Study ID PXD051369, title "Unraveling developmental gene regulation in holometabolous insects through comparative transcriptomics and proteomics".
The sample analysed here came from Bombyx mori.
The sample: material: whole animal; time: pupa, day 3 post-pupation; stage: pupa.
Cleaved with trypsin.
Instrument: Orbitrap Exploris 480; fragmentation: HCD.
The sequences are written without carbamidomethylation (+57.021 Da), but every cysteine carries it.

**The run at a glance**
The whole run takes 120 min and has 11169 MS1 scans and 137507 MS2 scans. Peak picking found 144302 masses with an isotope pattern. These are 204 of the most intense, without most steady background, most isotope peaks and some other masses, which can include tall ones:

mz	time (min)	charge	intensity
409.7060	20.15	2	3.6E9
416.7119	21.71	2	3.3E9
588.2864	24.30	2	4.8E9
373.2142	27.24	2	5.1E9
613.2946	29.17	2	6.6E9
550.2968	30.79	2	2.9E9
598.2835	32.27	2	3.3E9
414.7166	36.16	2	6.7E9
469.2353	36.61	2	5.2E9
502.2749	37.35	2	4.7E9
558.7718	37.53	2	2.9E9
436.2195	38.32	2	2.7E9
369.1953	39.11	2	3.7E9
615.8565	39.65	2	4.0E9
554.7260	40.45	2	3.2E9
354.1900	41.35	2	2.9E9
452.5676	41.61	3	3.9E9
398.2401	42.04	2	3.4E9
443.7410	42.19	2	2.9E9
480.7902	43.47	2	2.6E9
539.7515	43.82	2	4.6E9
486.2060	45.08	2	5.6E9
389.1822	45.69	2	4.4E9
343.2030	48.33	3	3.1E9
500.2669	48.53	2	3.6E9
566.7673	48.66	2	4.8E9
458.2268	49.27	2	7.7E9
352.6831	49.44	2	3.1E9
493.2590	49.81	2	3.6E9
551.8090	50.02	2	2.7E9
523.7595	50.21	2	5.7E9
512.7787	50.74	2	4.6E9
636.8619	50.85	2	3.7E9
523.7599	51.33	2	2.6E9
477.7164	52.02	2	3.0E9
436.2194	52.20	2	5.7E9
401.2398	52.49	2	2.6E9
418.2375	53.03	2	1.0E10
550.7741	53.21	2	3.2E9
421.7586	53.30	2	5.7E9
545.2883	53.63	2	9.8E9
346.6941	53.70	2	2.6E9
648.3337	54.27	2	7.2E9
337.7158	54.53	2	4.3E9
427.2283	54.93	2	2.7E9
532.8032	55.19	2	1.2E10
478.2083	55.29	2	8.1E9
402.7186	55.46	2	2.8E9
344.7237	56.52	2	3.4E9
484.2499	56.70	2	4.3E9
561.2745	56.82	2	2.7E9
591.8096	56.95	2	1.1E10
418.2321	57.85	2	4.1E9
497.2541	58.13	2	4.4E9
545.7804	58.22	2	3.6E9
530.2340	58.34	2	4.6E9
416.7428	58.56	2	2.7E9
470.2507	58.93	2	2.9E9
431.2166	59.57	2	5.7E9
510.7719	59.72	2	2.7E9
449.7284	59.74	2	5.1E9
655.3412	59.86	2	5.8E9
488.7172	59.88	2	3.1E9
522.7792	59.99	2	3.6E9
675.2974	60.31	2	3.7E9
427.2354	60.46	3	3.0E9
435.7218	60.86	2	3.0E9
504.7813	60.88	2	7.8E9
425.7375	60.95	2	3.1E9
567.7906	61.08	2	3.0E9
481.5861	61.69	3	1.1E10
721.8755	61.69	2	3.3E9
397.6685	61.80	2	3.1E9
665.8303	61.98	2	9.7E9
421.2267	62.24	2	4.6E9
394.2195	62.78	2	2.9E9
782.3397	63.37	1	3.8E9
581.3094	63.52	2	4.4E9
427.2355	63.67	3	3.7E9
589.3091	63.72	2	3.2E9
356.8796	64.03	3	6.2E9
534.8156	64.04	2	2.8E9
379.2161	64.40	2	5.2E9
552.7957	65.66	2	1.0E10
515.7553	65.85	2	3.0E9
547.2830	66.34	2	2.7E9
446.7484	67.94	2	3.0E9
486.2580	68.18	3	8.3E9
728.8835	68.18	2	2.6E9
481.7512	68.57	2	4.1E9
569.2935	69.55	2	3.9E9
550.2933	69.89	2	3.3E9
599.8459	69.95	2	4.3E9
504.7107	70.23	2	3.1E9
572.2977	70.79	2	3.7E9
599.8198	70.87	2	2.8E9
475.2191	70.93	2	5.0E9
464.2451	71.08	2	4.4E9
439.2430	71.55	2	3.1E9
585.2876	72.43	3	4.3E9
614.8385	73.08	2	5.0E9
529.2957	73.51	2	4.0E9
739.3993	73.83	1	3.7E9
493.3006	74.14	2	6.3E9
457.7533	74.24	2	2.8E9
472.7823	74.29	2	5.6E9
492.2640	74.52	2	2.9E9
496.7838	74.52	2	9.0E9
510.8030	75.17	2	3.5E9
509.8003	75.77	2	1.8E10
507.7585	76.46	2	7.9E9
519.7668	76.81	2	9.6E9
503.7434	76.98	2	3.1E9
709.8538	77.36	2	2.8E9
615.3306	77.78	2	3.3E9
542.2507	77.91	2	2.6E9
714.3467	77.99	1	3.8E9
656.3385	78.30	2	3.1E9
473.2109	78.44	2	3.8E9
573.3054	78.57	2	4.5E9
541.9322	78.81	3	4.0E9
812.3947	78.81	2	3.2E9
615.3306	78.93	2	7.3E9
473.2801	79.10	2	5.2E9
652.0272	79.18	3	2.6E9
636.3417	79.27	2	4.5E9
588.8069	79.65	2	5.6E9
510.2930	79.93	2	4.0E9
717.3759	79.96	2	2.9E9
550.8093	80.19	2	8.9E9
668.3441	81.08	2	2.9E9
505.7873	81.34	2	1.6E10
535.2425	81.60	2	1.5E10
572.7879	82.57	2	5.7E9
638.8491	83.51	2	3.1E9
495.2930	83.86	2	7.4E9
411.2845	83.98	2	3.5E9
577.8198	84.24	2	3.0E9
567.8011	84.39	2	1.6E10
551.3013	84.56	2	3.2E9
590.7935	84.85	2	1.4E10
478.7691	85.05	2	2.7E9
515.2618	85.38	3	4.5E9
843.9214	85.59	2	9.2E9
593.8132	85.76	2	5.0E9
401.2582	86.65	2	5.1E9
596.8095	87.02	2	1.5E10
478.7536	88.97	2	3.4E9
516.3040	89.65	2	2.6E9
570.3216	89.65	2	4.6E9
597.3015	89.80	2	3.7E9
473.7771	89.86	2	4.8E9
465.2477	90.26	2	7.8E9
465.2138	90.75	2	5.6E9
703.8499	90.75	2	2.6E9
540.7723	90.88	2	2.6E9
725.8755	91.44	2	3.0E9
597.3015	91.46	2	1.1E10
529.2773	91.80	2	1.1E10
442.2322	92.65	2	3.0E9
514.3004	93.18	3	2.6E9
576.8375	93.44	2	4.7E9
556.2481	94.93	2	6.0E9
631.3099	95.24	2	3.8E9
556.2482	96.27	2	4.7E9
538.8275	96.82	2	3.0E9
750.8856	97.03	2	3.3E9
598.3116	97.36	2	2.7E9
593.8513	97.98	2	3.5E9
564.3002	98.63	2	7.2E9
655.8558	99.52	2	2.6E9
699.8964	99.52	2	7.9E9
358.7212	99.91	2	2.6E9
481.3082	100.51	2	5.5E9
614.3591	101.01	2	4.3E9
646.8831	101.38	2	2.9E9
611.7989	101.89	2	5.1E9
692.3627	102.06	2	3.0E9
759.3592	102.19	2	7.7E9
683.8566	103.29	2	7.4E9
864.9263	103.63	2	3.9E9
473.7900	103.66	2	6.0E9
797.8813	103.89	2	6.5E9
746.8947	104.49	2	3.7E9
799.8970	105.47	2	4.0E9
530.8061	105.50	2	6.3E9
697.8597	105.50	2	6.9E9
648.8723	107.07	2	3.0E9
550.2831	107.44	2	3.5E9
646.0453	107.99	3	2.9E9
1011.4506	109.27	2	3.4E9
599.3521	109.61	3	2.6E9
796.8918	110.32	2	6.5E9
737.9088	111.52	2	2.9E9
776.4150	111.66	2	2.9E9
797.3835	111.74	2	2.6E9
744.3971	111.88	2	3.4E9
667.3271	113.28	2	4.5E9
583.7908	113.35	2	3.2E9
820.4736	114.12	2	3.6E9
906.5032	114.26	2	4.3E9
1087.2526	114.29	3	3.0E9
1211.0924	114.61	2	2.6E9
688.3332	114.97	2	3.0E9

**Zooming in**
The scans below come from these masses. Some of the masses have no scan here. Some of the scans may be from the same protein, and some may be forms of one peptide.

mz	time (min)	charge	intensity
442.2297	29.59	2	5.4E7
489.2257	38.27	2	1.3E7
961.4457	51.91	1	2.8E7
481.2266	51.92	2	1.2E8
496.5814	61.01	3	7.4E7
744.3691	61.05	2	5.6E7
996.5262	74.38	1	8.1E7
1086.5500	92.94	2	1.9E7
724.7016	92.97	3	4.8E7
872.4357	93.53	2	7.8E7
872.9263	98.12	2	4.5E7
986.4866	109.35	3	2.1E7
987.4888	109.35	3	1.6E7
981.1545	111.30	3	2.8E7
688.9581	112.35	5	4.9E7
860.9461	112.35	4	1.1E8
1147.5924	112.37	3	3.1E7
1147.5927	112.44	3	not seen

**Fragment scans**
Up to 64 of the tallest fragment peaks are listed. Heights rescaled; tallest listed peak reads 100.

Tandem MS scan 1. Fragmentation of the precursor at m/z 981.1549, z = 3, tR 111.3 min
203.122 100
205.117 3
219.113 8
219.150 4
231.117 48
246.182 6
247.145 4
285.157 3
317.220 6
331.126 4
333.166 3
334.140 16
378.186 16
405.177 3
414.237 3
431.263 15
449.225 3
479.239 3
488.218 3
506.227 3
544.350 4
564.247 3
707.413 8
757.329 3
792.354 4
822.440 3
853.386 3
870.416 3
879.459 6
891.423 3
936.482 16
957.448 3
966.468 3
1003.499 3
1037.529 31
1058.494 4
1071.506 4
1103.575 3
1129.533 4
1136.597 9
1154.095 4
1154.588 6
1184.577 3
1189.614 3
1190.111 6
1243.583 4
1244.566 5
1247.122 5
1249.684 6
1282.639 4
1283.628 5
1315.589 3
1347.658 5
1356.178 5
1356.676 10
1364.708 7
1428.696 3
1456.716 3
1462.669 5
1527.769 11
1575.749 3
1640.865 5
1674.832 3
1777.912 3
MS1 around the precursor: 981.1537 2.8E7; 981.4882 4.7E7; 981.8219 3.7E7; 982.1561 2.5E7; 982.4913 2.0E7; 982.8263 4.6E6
Labelled peaks:
| m/z | ion |
|---|---|
| 203.122 | a2 |
| 231.117 | b2 |
| 1037.529 | y10 |
| 936.482 | y9 |
| 334.140 | int. FAD |
| 378.186 | b3 |
| 431.263 | y4 |
| 1527.769 | y14 |
| 1356.676 | y25^2 isotope |
| 1136.597 | y11 |
| 707.413 | y6 |
| 219.113 | int. FA |
| 1364.708 | y13 |
| 1154.588 | y21^2 isotope |
| 1249.684 | y12 |
| 246.182 | y2 |
| 317.220 | y3 |
| 1190.111 | y22^2 isotope |
| 879.459 | y8 |
| 1640.865 | y15 |
| 1247.122 | y23^2 |
| 1356.178 | y25^2 |
| 331.126 | int. TGGD |
| 544.350 | y5 |
| 1282.639 | y24^2 |
| 219.150 | int. VF-CO |
| 1154.095 | y21^2 |
| 247.145 | int. VF |
| 564.247 | b5 |
| 1103.575 | y20^2 |
| 1189.614 | y22^2 |
| 1003.499 | b18^2 |
| 285.157 | int. NAV |
| 405.177 | int. FADA |
| 506.227 | int. DYIN |
| 822.440 | y7 |
| 449.225 | b4 |
| 1777.912 | y16 |
| 479.239 | int. INNH |
| 414.237 | y4-NH3 |
Best hit: MVFADATSINNHLYDLVTGGDYINAVK
Match probability: 0.99
Protein: 30K protein 14 (119628327, H9B447)

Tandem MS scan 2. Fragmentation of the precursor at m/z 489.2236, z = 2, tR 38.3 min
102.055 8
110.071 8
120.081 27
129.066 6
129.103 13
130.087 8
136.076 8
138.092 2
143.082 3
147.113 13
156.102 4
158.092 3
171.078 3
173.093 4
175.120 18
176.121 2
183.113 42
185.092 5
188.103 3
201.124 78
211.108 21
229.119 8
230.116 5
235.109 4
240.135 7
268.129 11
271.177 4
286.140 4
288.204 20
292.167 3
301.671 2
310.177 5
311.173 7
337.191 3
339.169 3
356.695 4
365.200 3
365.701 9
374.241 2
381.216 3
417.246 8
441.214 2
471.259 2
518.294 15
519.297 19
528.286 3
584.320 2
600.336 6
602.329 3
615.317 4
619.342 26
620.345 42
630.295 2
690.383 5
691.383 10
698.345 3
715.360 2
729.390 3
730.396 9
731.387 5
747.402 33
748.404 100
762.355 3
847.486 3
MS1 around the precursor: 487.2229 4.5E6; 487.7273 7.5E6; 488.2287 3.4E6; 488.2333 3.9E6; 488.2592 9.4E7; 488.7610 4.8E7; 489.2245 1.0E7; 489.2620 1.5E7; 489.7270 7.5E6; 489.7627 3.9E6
Labelled peaks:
| m/z | ion |
|---|---|
| 120.081 | F immonium |
| 147.113 | y1 |
| 129.103 | y1-H2O |
| 136.076 | Y immonium |
| 130.087 | y1-NH3 |
| 310.177 | y2 |
| 615.317 | y5 |
| 188.103 | a2 |
| 762.355 | y6 |
| 292.167 | y2-H2O |
| 381.216 | y3 |
| 528.286 | y4 |
Best hit: NTM[Oxidation]SFAYK
Match probability: 0.90
Protein: 30K protein 14 (119628327, H9B447)
Probable second peptide in the scan: EVGATTELR [z=2] - y1 175.120, b2 229.119, b3 286.140, y2 288.204, y3 417.246, y4 518.294, y5 619.342, y6 690.383, y7 747.402

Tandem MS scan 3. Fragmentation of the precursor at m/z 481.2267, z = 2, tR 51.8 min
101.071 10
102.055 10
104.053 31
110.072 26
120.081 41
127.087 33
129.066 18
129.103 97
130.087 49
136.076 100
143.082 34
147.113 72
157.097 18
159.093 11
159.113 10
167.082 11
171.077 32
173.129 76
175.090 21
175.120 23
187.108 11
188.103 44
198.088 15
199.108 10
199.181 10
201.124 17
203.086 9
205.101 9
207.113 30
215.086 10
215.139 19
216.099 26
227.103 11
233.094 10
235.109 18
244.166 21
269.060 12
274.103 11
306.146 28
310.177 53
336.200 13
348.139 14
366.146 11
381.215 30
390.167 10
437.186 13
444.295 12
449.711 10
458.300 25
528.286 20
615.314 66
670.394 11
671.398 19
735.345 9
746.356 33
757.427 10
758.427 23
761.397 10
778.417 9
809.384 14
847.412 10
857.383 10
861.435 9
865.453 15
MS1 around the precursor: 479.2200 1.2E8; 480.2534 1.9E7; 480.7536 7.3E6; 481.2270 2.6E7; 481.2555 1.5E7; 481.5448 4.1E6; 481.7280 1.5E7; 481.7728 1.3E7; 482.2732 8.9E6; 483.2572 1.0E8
Compared with scan 2, this peptide measures about 15.99 Da lighter. Recurring here: that scan's y1, y2, y3, y4 and y5. Moved by the same mass: that scan's y6 to 746.356.
Labelled peaks:
| m/z | ion |
|---|---|
| 136.076 | Y immonium |
| 129.103 | y1-H2O |
| 147.113 | y1 |
| 615.314 | y5 |
| 310.177 | y2 |
| 130.087 | y1-NH3 |
| 188.103 | a2 |
| 120.081 | F immonium |
| 746.356 | y6 |
| 104.053 | M immonium |
| 381.215 | y3 |
| 306.146 | int. SFA |
| 216.099 | b2 |
| 528.286 | y4 |
| 198.088 | b2-H2O |
| 348.139 | int. MSF-H2O |
| 437.186 | int. MSFA |
| 366.146 | int. MSF |
| 847.412 | y7 |
Best hit: NTMSFAYK
Match probability: 0.99
Protein: 30K protein 14 (119628327, H9B447)

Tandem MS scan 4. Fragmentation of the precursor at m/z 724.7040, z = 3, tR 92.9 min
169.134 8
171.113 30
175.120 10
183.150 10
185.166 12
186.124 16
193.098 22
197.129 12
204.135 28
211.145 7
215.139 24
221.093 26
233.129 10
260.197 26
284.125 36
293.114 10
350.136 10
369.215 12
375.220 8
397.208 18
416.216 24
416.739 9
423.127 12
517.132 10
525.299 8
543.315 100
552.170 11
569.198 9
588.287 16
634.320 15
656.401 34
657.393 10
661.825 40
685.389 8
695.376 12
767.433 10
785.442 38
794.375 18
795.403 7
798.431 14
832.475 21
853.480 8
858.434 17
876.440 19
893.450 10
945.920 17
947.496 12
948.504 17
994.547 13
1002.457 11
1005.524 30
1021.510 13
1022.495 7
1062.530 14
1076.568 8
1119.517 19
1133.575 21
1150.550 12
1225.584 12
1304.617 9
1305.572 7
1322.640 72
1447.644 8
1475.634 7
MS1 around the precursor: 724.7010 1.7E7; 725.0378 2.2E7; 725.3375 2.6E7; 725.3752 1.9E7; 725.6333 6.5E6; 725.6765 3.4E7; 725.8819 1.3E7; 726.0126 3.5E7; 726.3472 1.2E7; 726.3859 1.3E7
Labelled peaks:
| m/z | ion |
|---|---|
| 543.315 | y5 |
| 785.442 | y7 |
| 284.125 | int. PAD |
| 656.401 | y6 |
| 1005.524 | y9 |
| 260.197 | y2 |
| 215.139 | a2 |
| 1133.575 | y11 |
| 876.440 | b8 |
| 397.208 | int. LPAD |
| 858.434 | b8-H2O |
| 948.504 | y8 |
| 1021.510 | b9-H2O |
| 1150.550 | b11-NH3 |
| 695.376 | b7-H2O |
| 350.136 | int. GYE |
| 767.433 | y7-H2O |
| 375.220 | y3 |
| 525.299 | y5-H2O |
| 1076.568 | y10 |
| 1022.495 | b9-NH3 |
Best hit: ELGKN[Deamidated]GLYYGAGYELPADLK
Match probability: 0.85
Protein: 30K protein 14 (119628327, H9B447)

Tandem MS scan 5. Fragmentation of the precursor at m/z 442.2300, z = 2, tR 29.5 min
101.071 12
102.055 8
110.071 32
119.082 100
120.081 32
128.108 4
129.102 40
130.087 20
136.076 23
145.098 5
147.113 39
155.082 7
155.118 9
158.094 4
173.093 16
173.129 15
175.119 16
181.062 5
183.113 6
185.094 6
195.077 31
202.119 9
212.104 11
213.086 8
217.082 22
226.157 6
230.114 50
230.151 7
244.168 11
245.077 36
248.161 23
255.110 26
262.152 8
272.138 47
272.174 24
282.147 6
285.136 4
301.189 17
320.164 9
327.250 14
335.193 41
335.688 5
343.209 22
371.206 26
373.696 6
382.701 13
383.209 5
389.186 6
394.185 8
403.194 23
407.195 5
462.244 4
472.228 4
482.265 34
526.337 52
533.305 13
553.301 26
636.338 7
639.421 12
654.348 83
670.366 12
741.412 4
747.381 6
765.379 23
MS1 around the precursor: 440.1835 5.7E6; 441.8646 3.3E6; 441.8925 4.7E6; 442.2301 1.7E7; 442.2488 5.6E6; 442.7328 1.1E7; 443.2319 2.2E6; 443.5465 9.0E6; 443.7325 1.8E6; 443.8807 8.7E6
Labelled peaks:
| m/z | ion |
|---|---|
| 654.348 | y6 |
| 230.114 | b2 |
| 335.193 | y3 |
| 129.102 | y1-H2O |
| 147.113 | y1 |
| 482.265 | y4 |
| 120.081 | F immonium |
| 553.301 | y5 |
| 248.161 | y2 |
| 765.379 | y7-NH3 |
| 130.087 | y1-NH3 |
| 382.701 | y7-H2O^2 |
| 101.071 | Q immonium |
| 212.104 | b2-H2O |
| 202.119 | a2 |
| 320.164 | int. TAF |
| 213.086 | b2-NH3 |
| 636.338 | y6-H2O |
| 230.151 | y2-H2O |
| 407.195 | int. TAFS |
Best hit: TQTAFSTK
Match probability: 0.99
Protein: 30K protein 14 (119628327, H9B447)

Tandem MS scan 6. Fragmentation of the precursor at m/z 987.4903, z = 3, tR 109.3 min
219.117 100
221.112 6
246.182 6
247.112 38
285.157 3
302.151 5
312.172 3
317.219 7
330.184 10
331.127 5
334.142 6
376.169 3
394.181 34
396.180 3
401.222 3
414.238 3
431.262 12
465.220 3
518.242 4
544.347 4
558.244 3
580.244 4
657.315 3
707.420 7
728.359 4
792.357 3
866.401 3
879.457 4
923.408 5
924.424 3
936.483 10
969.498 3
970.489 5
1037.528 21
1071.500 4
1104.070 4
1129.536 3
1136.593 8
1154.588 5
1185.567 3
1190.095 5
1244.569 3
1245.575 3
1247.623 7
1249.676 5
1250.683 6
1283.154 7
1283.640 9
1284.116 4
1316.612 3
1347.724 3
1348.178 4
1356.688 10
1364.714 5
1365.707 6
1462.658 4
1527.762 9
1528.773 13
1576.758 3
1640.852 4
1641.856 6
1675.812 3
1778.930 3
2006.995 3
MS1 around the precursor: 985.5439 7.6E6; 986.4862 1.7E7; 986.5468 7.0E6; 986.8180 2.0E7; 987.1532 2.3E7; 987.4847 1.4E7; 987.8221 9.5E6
Labelled peaks:
| m/z | ion |
|---|---|
| 219.117 | a2 |
| 247.112 | b2 |
| 394.181 | b3 |
| 1037.528 | y10 |
| 1528.773 | y14 isotope |
| 431.262 | y4 |
| 330.184 | b3-CH4SO |
| 936.483 | y9 |
| 1527.762 | y14 |
| 1136.593 | y11 |
| 317.219 | y3 |
| 1247.623 | y23^2 |
| 707.420 | y6 |
| 1365.707 | y13 isotope |
| 1641.856 | y15 isotope |
| 246.182 | y2 |
| 1250.683 | y12 isotope |
| 334.142 | int. FAD |
| 1249.676 | y12 |
| 1154.588 | y21^2 |
| 1364.714 | y13 |
| 331.127 | int. TGGD |
| 1190.095 | y22^2 |
| 879.457 | y8 |
| 544.347 | y5 |
| 1640.852 | y15 |
| 580.244 | b5 |
| 1104.070 | y20^2 |
| 2006.995 | y18 |
| 465.220 | b4 |
| 401.222 | b4-CH4SO |
| 376.169 | b3-H2O |
| 414.238 | y4-NH3 |
| 285.157 | int. NAV |
Best hit: M[Oxidation]VFADATSIN[Deamidated]NHLYDLVTGGDYINAVK with an M+2 precursor
Match probability: 0.45
Competing matches: M[Oxidation]VFADATSINN[Deamidated]HLYDLVTGGDYINAVK with an M+2 precursor (0.40)
Protein: 30K protein 14 (119628327, H9B447)

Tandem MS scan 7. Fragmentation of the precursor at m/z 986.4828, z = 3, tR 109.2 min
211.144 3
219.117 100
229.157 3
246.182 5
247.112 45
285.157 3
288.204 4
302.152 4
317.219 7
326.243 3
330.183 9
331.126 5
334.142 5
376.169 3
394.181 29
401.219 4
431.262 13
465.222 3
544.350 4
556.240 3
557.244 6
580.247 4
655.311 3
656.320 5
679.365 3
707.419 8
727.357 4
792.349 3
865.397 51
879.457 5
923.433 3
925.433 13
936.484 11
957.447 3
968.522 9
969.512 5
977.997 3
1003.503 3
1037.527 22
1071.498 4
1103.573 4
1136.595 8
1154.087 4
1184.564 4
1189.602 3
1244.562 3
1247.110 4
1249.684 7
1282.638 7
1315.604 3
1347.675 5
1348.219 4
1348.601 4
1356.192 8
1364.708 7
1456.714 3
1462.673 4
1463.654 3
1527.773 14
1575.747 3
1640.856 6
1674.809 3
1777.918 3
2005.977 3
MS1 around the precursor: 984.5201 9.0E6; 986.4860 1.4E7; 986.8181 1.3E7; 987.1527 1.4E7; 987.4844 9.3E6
Against scan 1, the neutral mass is about 15.98 Da heavier. The peaks in common include that scan's y14, y15, y16, y20^2, y21^2, y22^2, y23^2 and y24^2.
Labelled peaks:
| m/z | ion |
|---|---|
| 219.117 | a2 |
| 247.112 | b2 |
| 394.181 | b3 |
| 1037.527 | y10 |
| 1527.773 | y14 |
| 431.262 | y4 |
| 936.484 | y9 |
| 330.183 | b3-CH4SO |
| 1136.595 | y11 |
| 707.419 | y6 |
| 1282.638 | y24^2 |
| 317.219 | y3 |
| 1364.708 | y13 |
| 1249.684 | y12 |
| 1640.856 | y15 |
| 246.182 | y2 |
| 1347.675 | y13-NH3 |
| 879.457 | y8 |
| 334.142 | int. FAD |
| 331.126 | int. TGGD |
| 1247.110 | y23^2 |
| 544.350 | y5 |
| 401.219 | b4-CH4SO |
| 1154.087 | y21^2 |
| 580.247 | b5 |
| 1103.573 | y20^2 |
| 1189.602 | y22^2 |
| 1575.747 | b14-H2O |
| 376.169 | b3-H2O |
| 1777.918 | y16 |
| 1003.503 | y18^2 |
| 465.222 | b4 |
| 229.157 | y2-NH3 |
| 285.157 | int. NAV |
Best hit: M[Oxidation]VFADATSINNHLYDLVTGGDYINAVK
Match probability: 0.99
Protein: 30K protein 14 (119628327, H9B447)

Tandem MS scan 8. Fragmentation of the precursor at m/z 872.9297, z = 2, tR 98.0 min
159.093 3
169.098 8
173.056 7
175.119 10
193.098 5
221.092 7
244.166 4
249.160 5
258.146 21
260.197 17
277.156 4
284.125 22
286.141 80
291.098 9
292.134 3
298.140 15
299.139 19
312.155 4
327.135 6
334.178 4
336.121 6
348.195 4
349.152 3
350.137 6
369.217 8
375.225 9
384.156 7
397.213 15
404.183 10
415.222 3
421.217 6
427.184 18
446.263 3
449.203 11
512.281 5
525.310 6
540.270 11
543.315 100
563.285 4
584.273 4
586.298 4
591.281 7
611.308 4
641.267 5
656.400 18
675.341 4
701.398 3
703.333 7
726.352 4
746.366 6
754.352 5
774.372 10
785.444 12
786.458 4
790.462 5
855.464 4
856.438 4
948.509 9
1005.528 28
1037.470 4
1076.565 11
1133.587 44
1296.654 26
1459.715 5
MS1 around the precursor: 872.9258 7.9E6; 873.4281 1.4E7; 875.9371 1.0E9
Compared with scan 4, the neutral mass is about 427.25 Da lighter. Recurring here: scan 4's y3, y5, y6, y7, y8, y9, y10 and y11. Shifted by that mass: that scan's b8 to 449.203 (b4 here).
Labelled peaks:
| m/z | ion |
|---|---|
| 543.315 | y5 |
| 286.141 | b3 |
| 1133.587 | y11 |
| 1005.528 | y9 |
| 1296.654 | y12 |
| 284.125 | int. PAD |
| 258.146 | a3 |
| 299.139 | int. YY-CO |
| 656.400 | y6 |
| 260.197 | y2 |
| 785.444 | y7 |
| 1076.565 | y10 |
| 449.203 | b4 |
| 948.509 | y8 |
| 375.225 | y3 |
| 169.098 | int. PA |
| 221.092 | int. YG |
| 384.156 | int. YYG |
| 173.056 | b2 |
| 525.310 | y5-H2O |
| 350.137 | int. GYE |
| 327.135 | int. YY |
| 1459.715 | y13 |
| 193.098 | int. YG-CO |
| 249.160 | int. LY-CO |
| 277.156 | int. LY |
| 334.178 | int. GLY |
| 349.152 | int. YGAG |
| 446.263 | y4 |
Best hit: N[Deamidated]GLYYGAGYELPADLK
Match probability: 0.98
Protein: 30K protein 14 (119628327, H9B447)

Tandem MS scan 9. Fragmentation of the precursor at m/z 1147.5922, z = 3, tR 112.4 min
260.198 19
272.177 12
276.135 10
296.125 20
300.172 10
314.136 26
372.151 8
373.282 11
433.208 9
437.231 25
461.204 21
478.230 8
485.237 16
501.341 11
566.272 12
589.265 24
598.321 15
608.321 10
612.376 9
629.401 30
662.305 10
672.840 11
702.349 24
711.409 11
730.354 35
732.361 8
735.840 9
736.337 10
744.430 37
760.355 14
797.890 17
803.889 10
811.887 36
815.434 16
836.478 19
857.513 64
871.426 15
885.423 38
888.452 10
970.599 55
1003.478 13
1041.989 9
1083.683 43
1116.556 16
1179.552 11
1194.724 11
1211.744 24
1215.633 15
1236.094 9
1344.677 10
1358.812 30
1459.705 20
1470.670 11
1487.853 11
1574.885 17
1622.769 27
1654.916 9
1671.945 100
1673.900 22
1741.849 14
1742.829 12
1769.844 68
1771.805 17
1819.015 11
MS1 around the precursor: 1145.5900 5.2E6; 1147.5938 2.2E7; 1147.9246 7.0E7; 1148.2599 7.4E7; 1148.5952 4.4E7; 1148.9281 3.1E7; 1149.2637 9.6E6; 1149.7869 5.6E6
Labelled peaks:
| m/z | ion |
|---|---|
| 1671.945 | y14 |
| 1769.844 | b14 |
| 857.513 | y7 |
| 970.599 | y8 |
| 1083.683 | y9 |
| 885.423 | b14^2 |
| 744.430 | y6 |
| 811.887 | b13^2 |
| 730.354 | b12^2 |
| 629.401 | y5 |
| 1358.812 | y11 |
| 1622.769 | b13 |
| 314.136 | int. PSE |
| 437.231 | b3 |
| 1211.744 | y10 |
| 589.265 | int. PSEFQ |
| 702.349 | int. PSEFQL |
| 461.204 | int. FPSE |
| 296.125 | int. PSE-H2O |
| 1459.705 | b12 |
| 260.198 | y2 |
| 836.478 | y14^2 |
| 1574.885 | y13 |
| 1116.556 | b9 |
| 485.237 | int. LDQQ |
| 871.426 | b7-NH3 |
| 1215.633 | b10 |
| 760.355 | b6 |
| 1741.849 | a14 |
| 1003.478 | b8 |
| 272.177 | a2 |
| 566.272 | b4 |
| 1819.015 | y15 |
| 1179.552 | b19^2 |
| 672.840 | b11^2 |
| 373.282 | y3 |
| 1487.853 | y12 |
| 1194.724 | y10-NH3 |
| 501.341 | y4 |
| 888.452 | b7 |
| 276.135 | int. FQ |
| 1344.677 | b11 |
| 608.321 | b10^2 |
| 300.172 | b2 |
| 1236.094 | b20^2 |
| 1654.916 | y14-NH3 |
| 1041.989 | b17^2 |
| 612.376 | y5-NH3 |
| 372.151 | int. DQQ |
| 732.361 | a6 |
Best hit: LWHEGHKDIVEDYFPSEFQLILDQQIIK
Match probability: 0.99
Protein: 30K protein 14 (119628327, H9B447)

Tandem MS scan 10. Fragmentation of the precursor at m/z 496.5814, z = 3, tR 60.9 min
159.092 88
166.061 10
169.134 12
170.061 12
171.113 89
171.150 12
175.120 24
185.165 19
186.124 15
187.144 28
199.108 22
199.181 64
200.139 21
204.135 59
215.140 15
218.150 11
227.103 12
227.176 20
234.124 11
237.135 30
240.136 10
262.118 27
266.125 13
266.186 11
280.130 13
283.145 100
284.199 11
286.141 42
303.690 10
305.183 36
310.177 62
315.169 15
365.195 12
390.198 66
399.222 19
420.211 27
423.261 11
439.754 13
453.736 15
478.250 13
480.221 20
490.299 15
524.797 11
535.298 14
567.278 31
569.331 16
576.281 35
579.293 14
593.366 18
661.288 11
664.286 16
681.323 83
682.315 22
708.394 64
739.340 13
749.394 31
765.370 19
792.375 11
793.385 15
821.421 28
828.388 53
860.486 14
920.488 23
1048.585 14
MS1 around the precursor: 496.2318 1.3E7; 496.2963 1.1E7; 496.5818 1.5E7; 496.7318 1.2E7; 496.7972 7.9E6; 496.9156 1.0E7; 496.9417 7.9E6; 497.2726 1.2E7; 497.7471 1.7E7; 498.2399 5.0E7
Labelled peaks:
| m/z | ion |
|---|---|
| 171.113 | b2 |
| 159.092 | W immonium |
| 390.198 | y4 |
| 204.135 | y2 |
| 576.281 | y5 |
| 749.394 | b7 |
| 480.221 | int. HQVD |
| 315.169 | y3-H2O |
| 186.124 | y2-H2O |
| 535.298 | b5 |
| 280.130 | y5-NH3^2 |
| 739.340 | y6 |
| 365.195 | int. VHQ |
Best hit: GLVHQVDYWGEGK
Match probability: 0.99
Protein: 30K protein 14 (119628327, H9B447)
Probable second peptide in the scan: LTPEKVEMATLTR [z=3] - y1 175.120, b2 215.140, y4 490.299, b5 569.331, y7 821.421, y8 920.488, y9 1048.585

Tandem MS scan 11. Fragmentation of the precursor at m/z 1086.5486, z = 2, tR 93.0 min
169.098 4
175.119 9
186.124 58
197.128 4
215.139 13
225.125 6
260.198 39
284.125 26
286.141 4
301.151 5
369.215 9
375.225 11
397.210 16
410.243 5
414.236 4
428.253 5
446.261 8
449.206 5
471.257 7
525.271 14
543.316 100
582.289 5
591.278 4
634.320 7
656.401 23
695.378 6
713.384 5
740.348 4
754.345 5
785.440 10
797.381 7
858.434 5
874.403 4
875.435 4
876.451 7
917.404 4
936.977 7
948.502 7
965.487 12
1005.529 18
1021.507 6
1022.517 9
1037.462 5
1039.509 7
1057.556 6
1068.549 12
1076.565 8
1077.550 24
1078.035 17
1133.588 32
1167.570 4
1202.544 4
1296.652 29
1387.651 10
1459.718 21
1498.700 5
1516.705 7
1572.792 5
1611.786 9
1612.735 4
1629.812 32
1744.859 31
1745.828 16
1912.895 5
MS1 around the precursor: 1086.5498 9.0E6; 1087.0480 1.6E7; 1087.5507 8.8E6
Same neutral mass as scan 4, at another charge and at about the same time. Recurring here: that scan's y3, y5, y6, y7, y8, y9, y10 and y11.
Labelled peaks:
| m/z | ion |
|---|---|
| 543.316 | y5 |
| 186.124 | int. GK |
| 260.198 | y2 |
| 1133.588 | y11 |
| 1629.812 | y15 |
| 1744.859 | y16 |
| 1296.652 | y12 |
| 284.125 | int. PAD |
| 1077.550 | parent-H2O^2 |
| 656.401 | y6 |
| 1459.718 | y13 |
| 1005.529 | y9 |
| 1078.035 | parent-NH3^2 |
| 397.210 | int. LPAD |
| 525.271 | b5-H2O |
| 215.139 | a2 |
| 965.487 | y18^2 |
| 375.225 | y3 |
| 785.440 | y7 |
| 1387.651 | b13 |
| 1611.786 | b15-H2O |
| 446.261 | y4 |
| 1076.565 | y10 |
| 1516.705 | b14 |
| 936.977 | y17^2 |
| 876.451 | b8 |
| 948.502 | y8 |
| 1039.509 | b9 |
| 225.125 | b2-H2O |
| 1021.507 | b9-H2O |
| 695.378 | b7-H2O |
| 1912.895 | b18 |
| 410.243 | b4-H2O |
| 1572.792 | y14 |
| 428.253 | b4 |
| 713.384 | b7 |
| 1498.700 | b14-H2O |
| 858.434 | b8-H2O |
| 301.151 | int. GKN[Deamidated] |
| 449.206 | int. N[Deamidated]GLY |
| 582.289 | b6-H2O |
| 414.236 | int. LGKN[Deamidated] |
| 1167.570 | b11 |
| 286.141 | int. N[Deamidated]GL |
| 169.098 | int. PA |
Best hit: ELGKN[Deamidated]GLYYGAGYELPADLK
Match probability: 0.98
Protein: 30K protein 14 (119628327, H9B447)

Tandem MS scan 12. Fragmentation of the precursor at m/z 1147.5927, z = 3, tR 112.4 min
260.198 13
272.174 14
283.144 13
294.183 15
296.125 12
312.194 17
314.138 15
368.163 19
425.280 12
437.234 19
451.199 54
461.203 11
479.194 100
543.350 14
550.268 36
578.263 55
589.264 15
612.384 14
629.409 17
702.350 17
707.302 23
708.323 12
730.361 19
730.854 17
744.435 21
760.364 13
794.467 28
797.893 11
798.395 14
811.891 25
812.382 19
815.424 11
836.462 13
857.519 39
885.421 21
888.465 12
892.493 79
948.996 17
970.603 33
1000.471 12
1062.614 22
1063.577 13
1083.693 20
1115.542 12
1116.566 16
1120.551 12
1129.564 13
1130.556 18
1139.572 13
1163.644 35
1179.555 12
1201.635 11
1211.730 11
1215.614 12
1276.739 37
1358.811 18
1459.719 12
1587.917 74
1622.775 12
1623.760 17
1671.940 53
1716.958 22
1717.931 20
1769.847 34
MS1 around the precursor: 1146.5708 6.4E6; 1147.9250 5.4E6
The same precursor as scan 9 and at about the same time. Recurring here: that scan's y6, y7, y8, y9, y10, y11, y14 and y14^2.
Labelled peaks:
| m/z | ion |
|---|---|
| 1671.940 | y14 |
| 857.519 | y7 |
| 550.268 | b9-NH3^2 |
| 1769.847 | b14 |
| 970.603 | y8 |
| 811.891 | b13^2 |
| 744.435 | y6 |
| 885.421 | b14^2 |
| 1083.693 | y9 |
| 730.361 | b12^2 |
| 437.234 | b3 |
| 1358.811 | y11 |
| 702.350 | int. PSEFQL |
| 629.409 | y5 |
| 1116.566 | b9 |
| 589.264 | int. PSEFQ |
| 314.138 | int. PSE |
| 612.384 | y5-NH3 |
| 272.174 | a2 |
| 260.198 | y2 |
| 760.364 | b6 |
| 836.462 | y14^2 |
| 1622.775 | b13 |
| 1459.719 | b12 |
| 1215.614 | b10 |
| 1115.542 | b18^2 |
| 296.125 | int. PSE-H2O |
| 888.465 | b7 |
| 1179.555 | b19^2 |
| 1211.730 | y10 |
Best hit: LWHEGHKDIVEDYFPSEFQLILDQQIIK
Match probability: 0.99
Protein: 30K protein 14 (119628327, H9B447)

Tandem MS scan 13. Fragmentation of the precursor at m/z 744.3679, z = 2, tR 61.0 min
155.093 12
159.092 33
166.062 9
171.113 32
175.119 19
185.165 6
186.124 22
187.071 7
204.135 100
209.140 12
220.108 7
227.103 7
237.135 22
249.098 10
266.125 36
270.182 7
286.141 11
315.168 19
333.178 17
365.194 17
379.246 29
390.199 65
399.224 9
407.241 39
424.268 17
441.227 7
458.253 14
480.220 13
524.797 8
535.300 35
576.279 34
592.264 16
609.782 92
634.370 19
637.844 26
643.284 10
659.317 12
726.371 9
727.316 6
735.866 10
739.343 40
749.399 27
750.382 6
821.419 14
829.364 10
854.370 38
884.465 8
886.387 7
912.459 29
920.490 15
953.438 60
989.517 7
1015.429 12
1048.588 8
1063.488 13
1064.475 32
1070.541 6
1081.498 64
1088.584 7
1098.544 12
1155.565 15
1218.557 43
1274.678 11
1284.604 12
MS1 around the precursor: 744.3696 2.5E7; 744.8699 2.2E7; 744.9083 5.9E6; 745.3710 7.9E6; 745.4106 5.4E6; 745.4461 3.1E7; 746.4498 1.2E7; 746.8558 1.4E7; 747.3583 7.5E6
Same neutral mass as scan 10, in a different charge state and at about the same time. The peaks in common include that scan's b2, b5, b7, y2, y4, y5 and y6.
Labelled peaks:
| m/z | ion |
|---|---|
| 204.135 | y2 |
| 609.782 | y10^2 |
| 390.199 | y4 |
| 1081.498 | y9 |
| 953.438 | y8 |
| 1218.557 | y10 |
| 739.343 | y6 |
| 407.241 | b4 |
| 854.370 | y7 |
| 266.125 | int. HQ |
| 535.300 | b5 |
| 576.279 | y5 |
| 159.092 | W immonium |
| 171.113 | b2 |
| 1064.475 | y9-NH3 |
| 912.459 | b8 |
| 379.246 | a4 |
| 749.399 | b7 |
| 186.124 | y2-H2O |
| 237.135 | int. VH |
| 315.168 | y3-H2O |
| 634.370 | b6 |
| 333.178 | y3 |
| 365.194 | int. VHQ |
| 1155.565 | b10 |
| 480.220 | int. HQVD |
| 1063.488 | y9-H2O |
| 659.317 | y11^2 |
| 1284.604 | b11 |
| 1098.544 | b9 |
| 209.140 | int. VH-CO |
| 884.465 | a8 |
| 270.182 | b3 |
| 187.071 | int. GE |
| 1070.541 | a9 |
Best hit: GLVHQVDYWGEGK
Match probability: 0.99
Protein: 30K protein 14 (119628327, H9B447)

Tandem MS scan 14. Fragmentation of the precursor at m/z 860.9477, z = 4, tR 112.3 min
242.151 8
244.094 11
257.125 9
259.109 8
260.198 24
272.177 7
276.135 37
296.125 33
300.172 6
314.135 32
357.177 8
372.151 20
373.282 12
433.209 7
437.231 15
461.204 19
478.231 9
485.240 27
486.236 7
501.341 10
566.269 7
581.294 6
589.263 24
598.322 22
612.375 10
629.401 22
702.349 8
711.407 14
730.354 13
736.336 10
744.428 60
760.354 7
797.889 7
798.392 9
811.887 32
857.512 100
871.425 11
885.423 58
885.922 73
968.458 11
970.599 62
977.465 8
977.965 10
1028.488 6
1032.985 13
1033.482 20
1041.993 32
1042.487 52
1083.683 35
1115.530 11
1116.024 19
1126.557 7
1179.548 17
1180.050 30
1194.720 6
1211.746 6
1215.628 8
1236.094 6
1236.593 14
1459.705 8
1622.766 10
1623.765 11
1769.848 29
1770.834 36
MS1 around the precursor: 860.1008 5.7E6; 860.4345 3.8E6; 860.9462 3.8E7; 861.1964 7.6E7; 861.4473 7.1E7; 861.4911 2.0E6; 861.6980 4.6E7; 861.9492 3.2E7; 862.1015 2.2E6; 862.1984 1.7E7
The same neutral mass as scan 12, at another charge and at about the same time. Shared peaks include scan 12's b19^2, y2, y5, y6, y7, y8, y9 and y10.
Labelled peaks:
| m/z | ion |
|---|---|
| 857.512 | y7 |
| 885.922 | b14^2 isotope |
| 970.599 | y8 |
| 744.428 | y6 |
| 885.423 | b14^2 |
| 1042.487 | b17^2 isotope |
| 276.135 | int. FQ |
| 1083.683 | y9 |
| 296.125 | int. PSE-H2O |
| 811.887 | b13^2 |
| 1041.993 | b17^2 |
| 314.135 | int. PSE |
| 1180.050 | b19^2 isotope |
| 1769.848 | b14 |
| 485.240 | int. LDQQ |
| 589.263 | int. PSEFQ |
| 260.198 | y2 |
| 629.401 | y5 |
| 372.151 | int. DQQ |
| 1033.482 | b17-NH3^2 |
| 1116.024 | b18^2 isotope |
| 461.204 | int. FPSE |
| 1179.548 | b19^2 |
| 437.231 | b3 |
| 1236.593 | b20^2 isotope |
| 730.354 | b12^2 |
| 1032.985 | b17-H2O^2 |
| 373.282 | y3 |
| 1115.530 | b18^2 |
| 871.425 | b7-NH3 |
| 968.458 | b16-H2O^2 |
| 1623.765 | b13 isotope |
| 244.094 | int. DQ |
| 977.965 | b16^2 isotope |
| 1622.766 | b13 |
| 501.341 | y4 |
| 612.375 | y5-NH3 |
| 257.125 | int. QQ |
| 242.151 | int. QL |
| 357.177 | int. LDQ |
| 1459.705 | b12 |
| 1215.628 | b10 |
| 702.349 | int. PSEFQL |
| 977.465 | b16^2 |
| 272.177 | a2 |
| 566.269 | b4 |
| 760.354 | b6 |
| 1236.094 | b20^2 |
| 1211.746 | y10 |
| 1194.720 | y10-NH3 |
| 300.172 | b2 |
Best hit: LWHEGHKDIVEDYFPSEFQLILDQQIIK
Match probability: 0.99
Protein: 30K protein 14 (119628327, H9B447)

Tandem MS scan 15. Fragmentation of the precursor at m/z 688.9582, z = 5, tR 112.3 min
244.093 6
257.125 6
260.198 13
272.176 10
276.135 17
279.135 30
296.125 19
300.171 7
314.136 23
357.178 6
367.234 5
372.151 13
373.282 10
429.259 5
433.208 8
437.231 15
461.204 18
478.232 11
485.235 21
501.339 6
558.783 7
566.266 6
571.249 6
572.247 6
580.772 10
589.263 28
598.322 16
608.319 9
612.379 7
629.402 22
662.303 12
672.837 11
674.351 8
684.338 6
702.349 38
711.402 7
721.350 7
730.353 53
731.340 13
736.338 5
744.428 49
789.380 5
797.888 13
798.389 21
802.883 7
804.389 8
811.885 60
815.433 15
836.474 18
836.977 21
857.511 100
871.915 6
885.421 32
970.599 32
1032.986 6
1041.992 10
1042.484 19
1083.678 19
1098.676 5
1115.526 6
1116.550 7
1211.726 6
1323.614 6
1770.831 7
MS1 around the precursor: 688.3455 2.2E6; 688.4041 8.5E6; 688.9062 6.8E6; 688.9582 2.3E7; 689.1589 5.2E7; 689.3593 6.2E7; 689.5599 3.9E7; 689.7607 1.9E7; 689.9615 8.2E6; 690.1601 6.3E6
The same neutral mass as scan 9, in a different charge state and at about the same time. Shared peaks include that scan's y4, y5, y6, y7, y8, y9, y10 and y14^2.
Labelled peaks:
| m/z | ion |
|---|---|
| 857.511 | y7 |
| 811.885 | b13^2 |
| 730.353 | b12^2 |
| 744.428 | y6 |
| 702.349 | int. PSEFQL |
| 970.599 | y8 |
| 885.421 | b14^2 |
| 589.263 | int. PSEFQ |
| 314.136 | int. PSE |
| 629.402 | y5 |
| 485.235 | int. LDQQ |
| 836.977 | y14^2 isotope |
| 1083.678 | y9 |
| 296.125 | int. PSE-H2O |
| 1042.484 | b17^2 isotope |
| 461.204 | int. FPSE |
| 836.474 | y14^2 |
| 276.135 | int. FQ |
| 437.231 | b3 |
| 260.198 | y2 |
| 372.151 | int. DQQ |
| 672.837 | b11^2 |
| 1041.992 | b17^2 |
| 272.176 | a2 |
| 373.282 | y3 |
| 608.319 | b10^2 |
| 300.171 | b2 |
| 612.379 | y5-NH3 |
| 721.350 | b12-H2O^2 |
| 558.783 | b9^2 |
| 1116.550 | b9 |
| 802.883 | b13-H2O^2 |
| 566.266 | b4 |
| 1211.726 | y10 |
| 501.339 | y4 |
| 257.125 | int. QQ |
| 1032.986 | b17-H2O^2 |
| 244.093 | int. DQ |
| 1115.526 | b18^2 |
| 357.178 | int. LDQ |
| 429.259 | y7^2 |
Best hit: LWHEGHKDIVEDYFPSEFQLILDQQIIK
Match probability: 0.99
Protein: 30K protein 14 (119628327, H9B447)

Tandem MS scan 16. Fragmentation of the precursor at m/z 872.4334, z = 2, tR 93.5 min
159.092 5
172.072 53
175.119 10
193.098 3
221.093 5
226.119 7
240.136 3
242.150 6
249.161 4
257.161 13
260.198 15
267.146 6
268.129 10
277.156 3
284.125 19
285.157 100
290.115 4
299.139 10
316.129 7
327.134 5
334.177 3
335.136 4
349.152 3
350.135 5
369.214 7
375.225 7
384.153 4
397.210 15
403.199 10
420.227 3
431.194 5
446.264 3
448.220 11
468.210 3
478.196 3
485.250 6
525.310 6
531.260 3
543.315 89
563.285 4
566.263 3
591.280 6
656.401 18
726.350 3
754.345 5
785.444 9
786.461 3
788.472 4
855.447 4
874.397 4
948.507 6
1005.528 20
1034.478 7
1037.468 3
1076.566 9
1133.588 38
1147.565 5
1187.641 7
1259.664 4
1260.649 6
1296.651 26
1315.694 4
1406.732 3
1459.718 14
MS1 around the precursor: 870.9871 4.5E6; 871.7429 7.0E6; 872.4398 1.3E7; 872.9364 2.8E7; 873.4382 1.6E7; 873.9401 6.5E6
Relative to scan 8, this peptide measures about 0.99 Da lighter. Shared peaks include scan 8's y6, y7, y8, y9, y10, y11, y12 and y13. Shifted by that mass: that scan's b4 to 448.220.
Labelled peaks:
| m/z | ion |
|---|---|
| 285.157 | b3 |
| 543.315 | y5 |
| 172.072 | b2 |
| 1133.588 | y11 |
| 1296.651 | y12 |
| 1005.528 | y9 |
| 284.125 | int. PAD |
| 656.401 | y6 |
| 260.198 | y2 |
| 397.210 | int. LPAD |
| 1459.718 | y13 |
| 257.161 | a3 |
| 448.220 | b4 |
| 268.129 | b3-NH3 |
| 299.139 | int. YY-CO |
| 785.444 | y7 |
| 1076.566 | y10 |
| 375.225 | y3 |
| 267.146 | b3-H2O |
| 525.310 | y5-H2O |
| 948.507 | y8 |
| 431.194 | b4-NH3 |
| 221.093 | int. YG |
| 350.135 | int. GYE |
| 327.134 | int. YY |
| 249.161 | int. LY-CO |
| 420.227 | a4 |
| 446.264 | y4 |
| 334.177 | int. GLY |
| 349.152 | int. YGAG |
| 277.156 | int. LY |
| 193.098 | int. YG-CO |
Best hit: NGLYYGAGYELPADLK
Match probability: 0.99
Protein: 30K protein 14 (119628327, H9B447)

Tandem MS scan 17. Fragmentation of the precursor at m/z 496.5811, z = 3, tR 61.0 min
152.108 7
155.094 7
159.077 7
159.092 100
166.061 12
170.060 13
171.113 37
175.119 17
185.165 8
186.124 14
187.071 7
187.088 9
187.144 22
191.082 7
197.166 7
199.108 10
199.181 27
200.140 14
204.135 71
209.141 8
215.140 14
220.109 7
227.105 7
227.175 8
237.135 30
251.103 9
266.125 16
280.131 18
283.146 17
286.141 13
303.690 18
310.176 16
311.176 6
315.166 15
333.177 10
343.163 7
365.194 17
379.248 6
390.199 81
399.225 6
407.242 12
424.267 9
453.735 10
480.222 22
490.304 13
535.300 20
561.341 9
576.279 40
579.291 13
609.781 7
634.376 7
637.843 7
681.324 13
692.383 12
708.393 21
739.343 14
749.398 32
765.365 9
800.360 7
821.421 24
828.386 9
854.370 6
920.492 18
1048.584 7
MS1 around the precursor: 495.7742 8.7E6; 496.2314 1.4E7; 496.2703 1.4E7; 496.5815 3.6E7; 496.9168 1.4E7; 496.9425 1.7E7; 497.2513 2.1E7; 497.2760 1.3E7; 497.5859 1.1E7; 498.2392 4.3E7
The same neutral mass as scan 13, in a different charge state and at about the same time. Shared peaks include scan 13's b7, y2, y3, y4, y5, y6, y7 and y10^2.
Labelled peaks:
| m/z | ion |
|---|---|
| 159.092 | W immonium |
| 390.199 | y4 |
| 204.135 | y2 |
| 576.279 | y5 |
| 171.113 | b2 |
| 749.398 | b7 |
| 237.135 | int. VH |
| 480.222 | int. HQVD |
| 535.300 | b5 |
| 280.131 | y5-NH3^2 |
| 365.194 | int. VHQ |
| 266.125 | int. HQ |
| 315.166 | y3-H2O |
| 739.343 | y6 |
| 186.124 | y2-H2O |
| 407.242 | b4 |
| 333.177 | y3 |
| 187.088 | y4-NH3^2 |
| 209.141 | int. VH-CO |
| 159.077 | int. GE-CO |
| 187.071 | int. GE |
| 343.163 | int. QVD |
| 609.781 | y10^2 |
| 379.248 | a4 |
| 854.370 | y7 |
Best hit: GLVHQVDYWGEGK
Match probability: 0.99
Protein: 30K protein 14 (119628327, H9B447)
Probable second peptide in the scan: LTPEKVEMATLTR [z=3] - y1 175.119, b2 215.140, y5 561.341, y6 692.383, y7 821.421, y8 920.492, y9 1048.584

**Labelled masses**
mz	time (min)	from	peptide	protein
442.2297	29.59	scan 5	TQTAFSTK	30K protein 14 (H9B447)
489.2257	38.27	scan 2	NTM[Oxidation]SFAYK	30K protein 14 (H9B447)
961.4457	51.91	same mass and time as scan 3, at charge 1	NTMSFAYK	30K protein 14 (H9B447)
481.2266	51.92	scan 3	NTMSFAYK	30K protein 14 (H9B447)
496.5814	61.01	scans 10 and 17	GLVHQVDYWGEGK	30K protein 14 (H9B447)
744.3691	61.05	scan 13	GLVHQVDYWGEGK	30K protein 14 (H9B447)
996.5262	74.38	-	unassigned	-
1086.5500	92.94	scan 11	ELGKN[Deamidated]GLYYGAGYELPADLK	30K protein 14 (H9B447)
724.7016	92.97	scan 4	ELGKN[Deamidated]GLYYGAGYELPADLK	30K protein 14 (H9B447)
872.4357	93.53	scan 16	NGLYYGAGYELPADLK	30K protein 14 (H9B447)
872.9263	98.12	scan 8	N[Deamidated]GLYYGAGYELPADLK	30K protein 14 (H9B447)
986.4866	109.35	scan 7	M[Oxidation]VFADATSINNHLYDLVTGGDYINAVK	30K protein 14 (H9B447)
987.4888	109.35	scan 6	M[Oxidation]VFADATSIN[Deamidated]NHLYDLVTGGDYINAVK with an M+2 precursor (uncertain)	30K protein 14 (H9B447)
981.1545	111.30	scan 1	MVFADATSINNHLYDLVTGGDYINAVK	30K protein 14 (H9B447)
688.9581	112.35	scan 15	LWHEGHKDIVEDYFPSEFQLILDQQIIK	30K protein 14 (H9B447)
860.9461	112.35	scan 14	LWHEGHKDIVEDYFPSEFQLILDQQIIK	30K protein 14 (H9B447)
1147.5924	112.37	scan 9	LWHEGHKDIVEDYFPSEFQLILDQQIIK	30K protein 14 (H9B447)
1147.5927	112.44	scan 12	LWHEGHKDIVEDYFPSEFQLILDQQIIK	30K protein 14 (H9B447)

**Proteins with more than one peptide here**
- Scans 1, 2, 3, 4, 5, 6, 7, 8, 9, 10, 11, 12, 13, 14, 15, 16 and 17: 7 peptides of 30K protein 14 (119628327, H9B447). These scans cover residues 55-67, 170-224 and 252-287 of its 436 residues.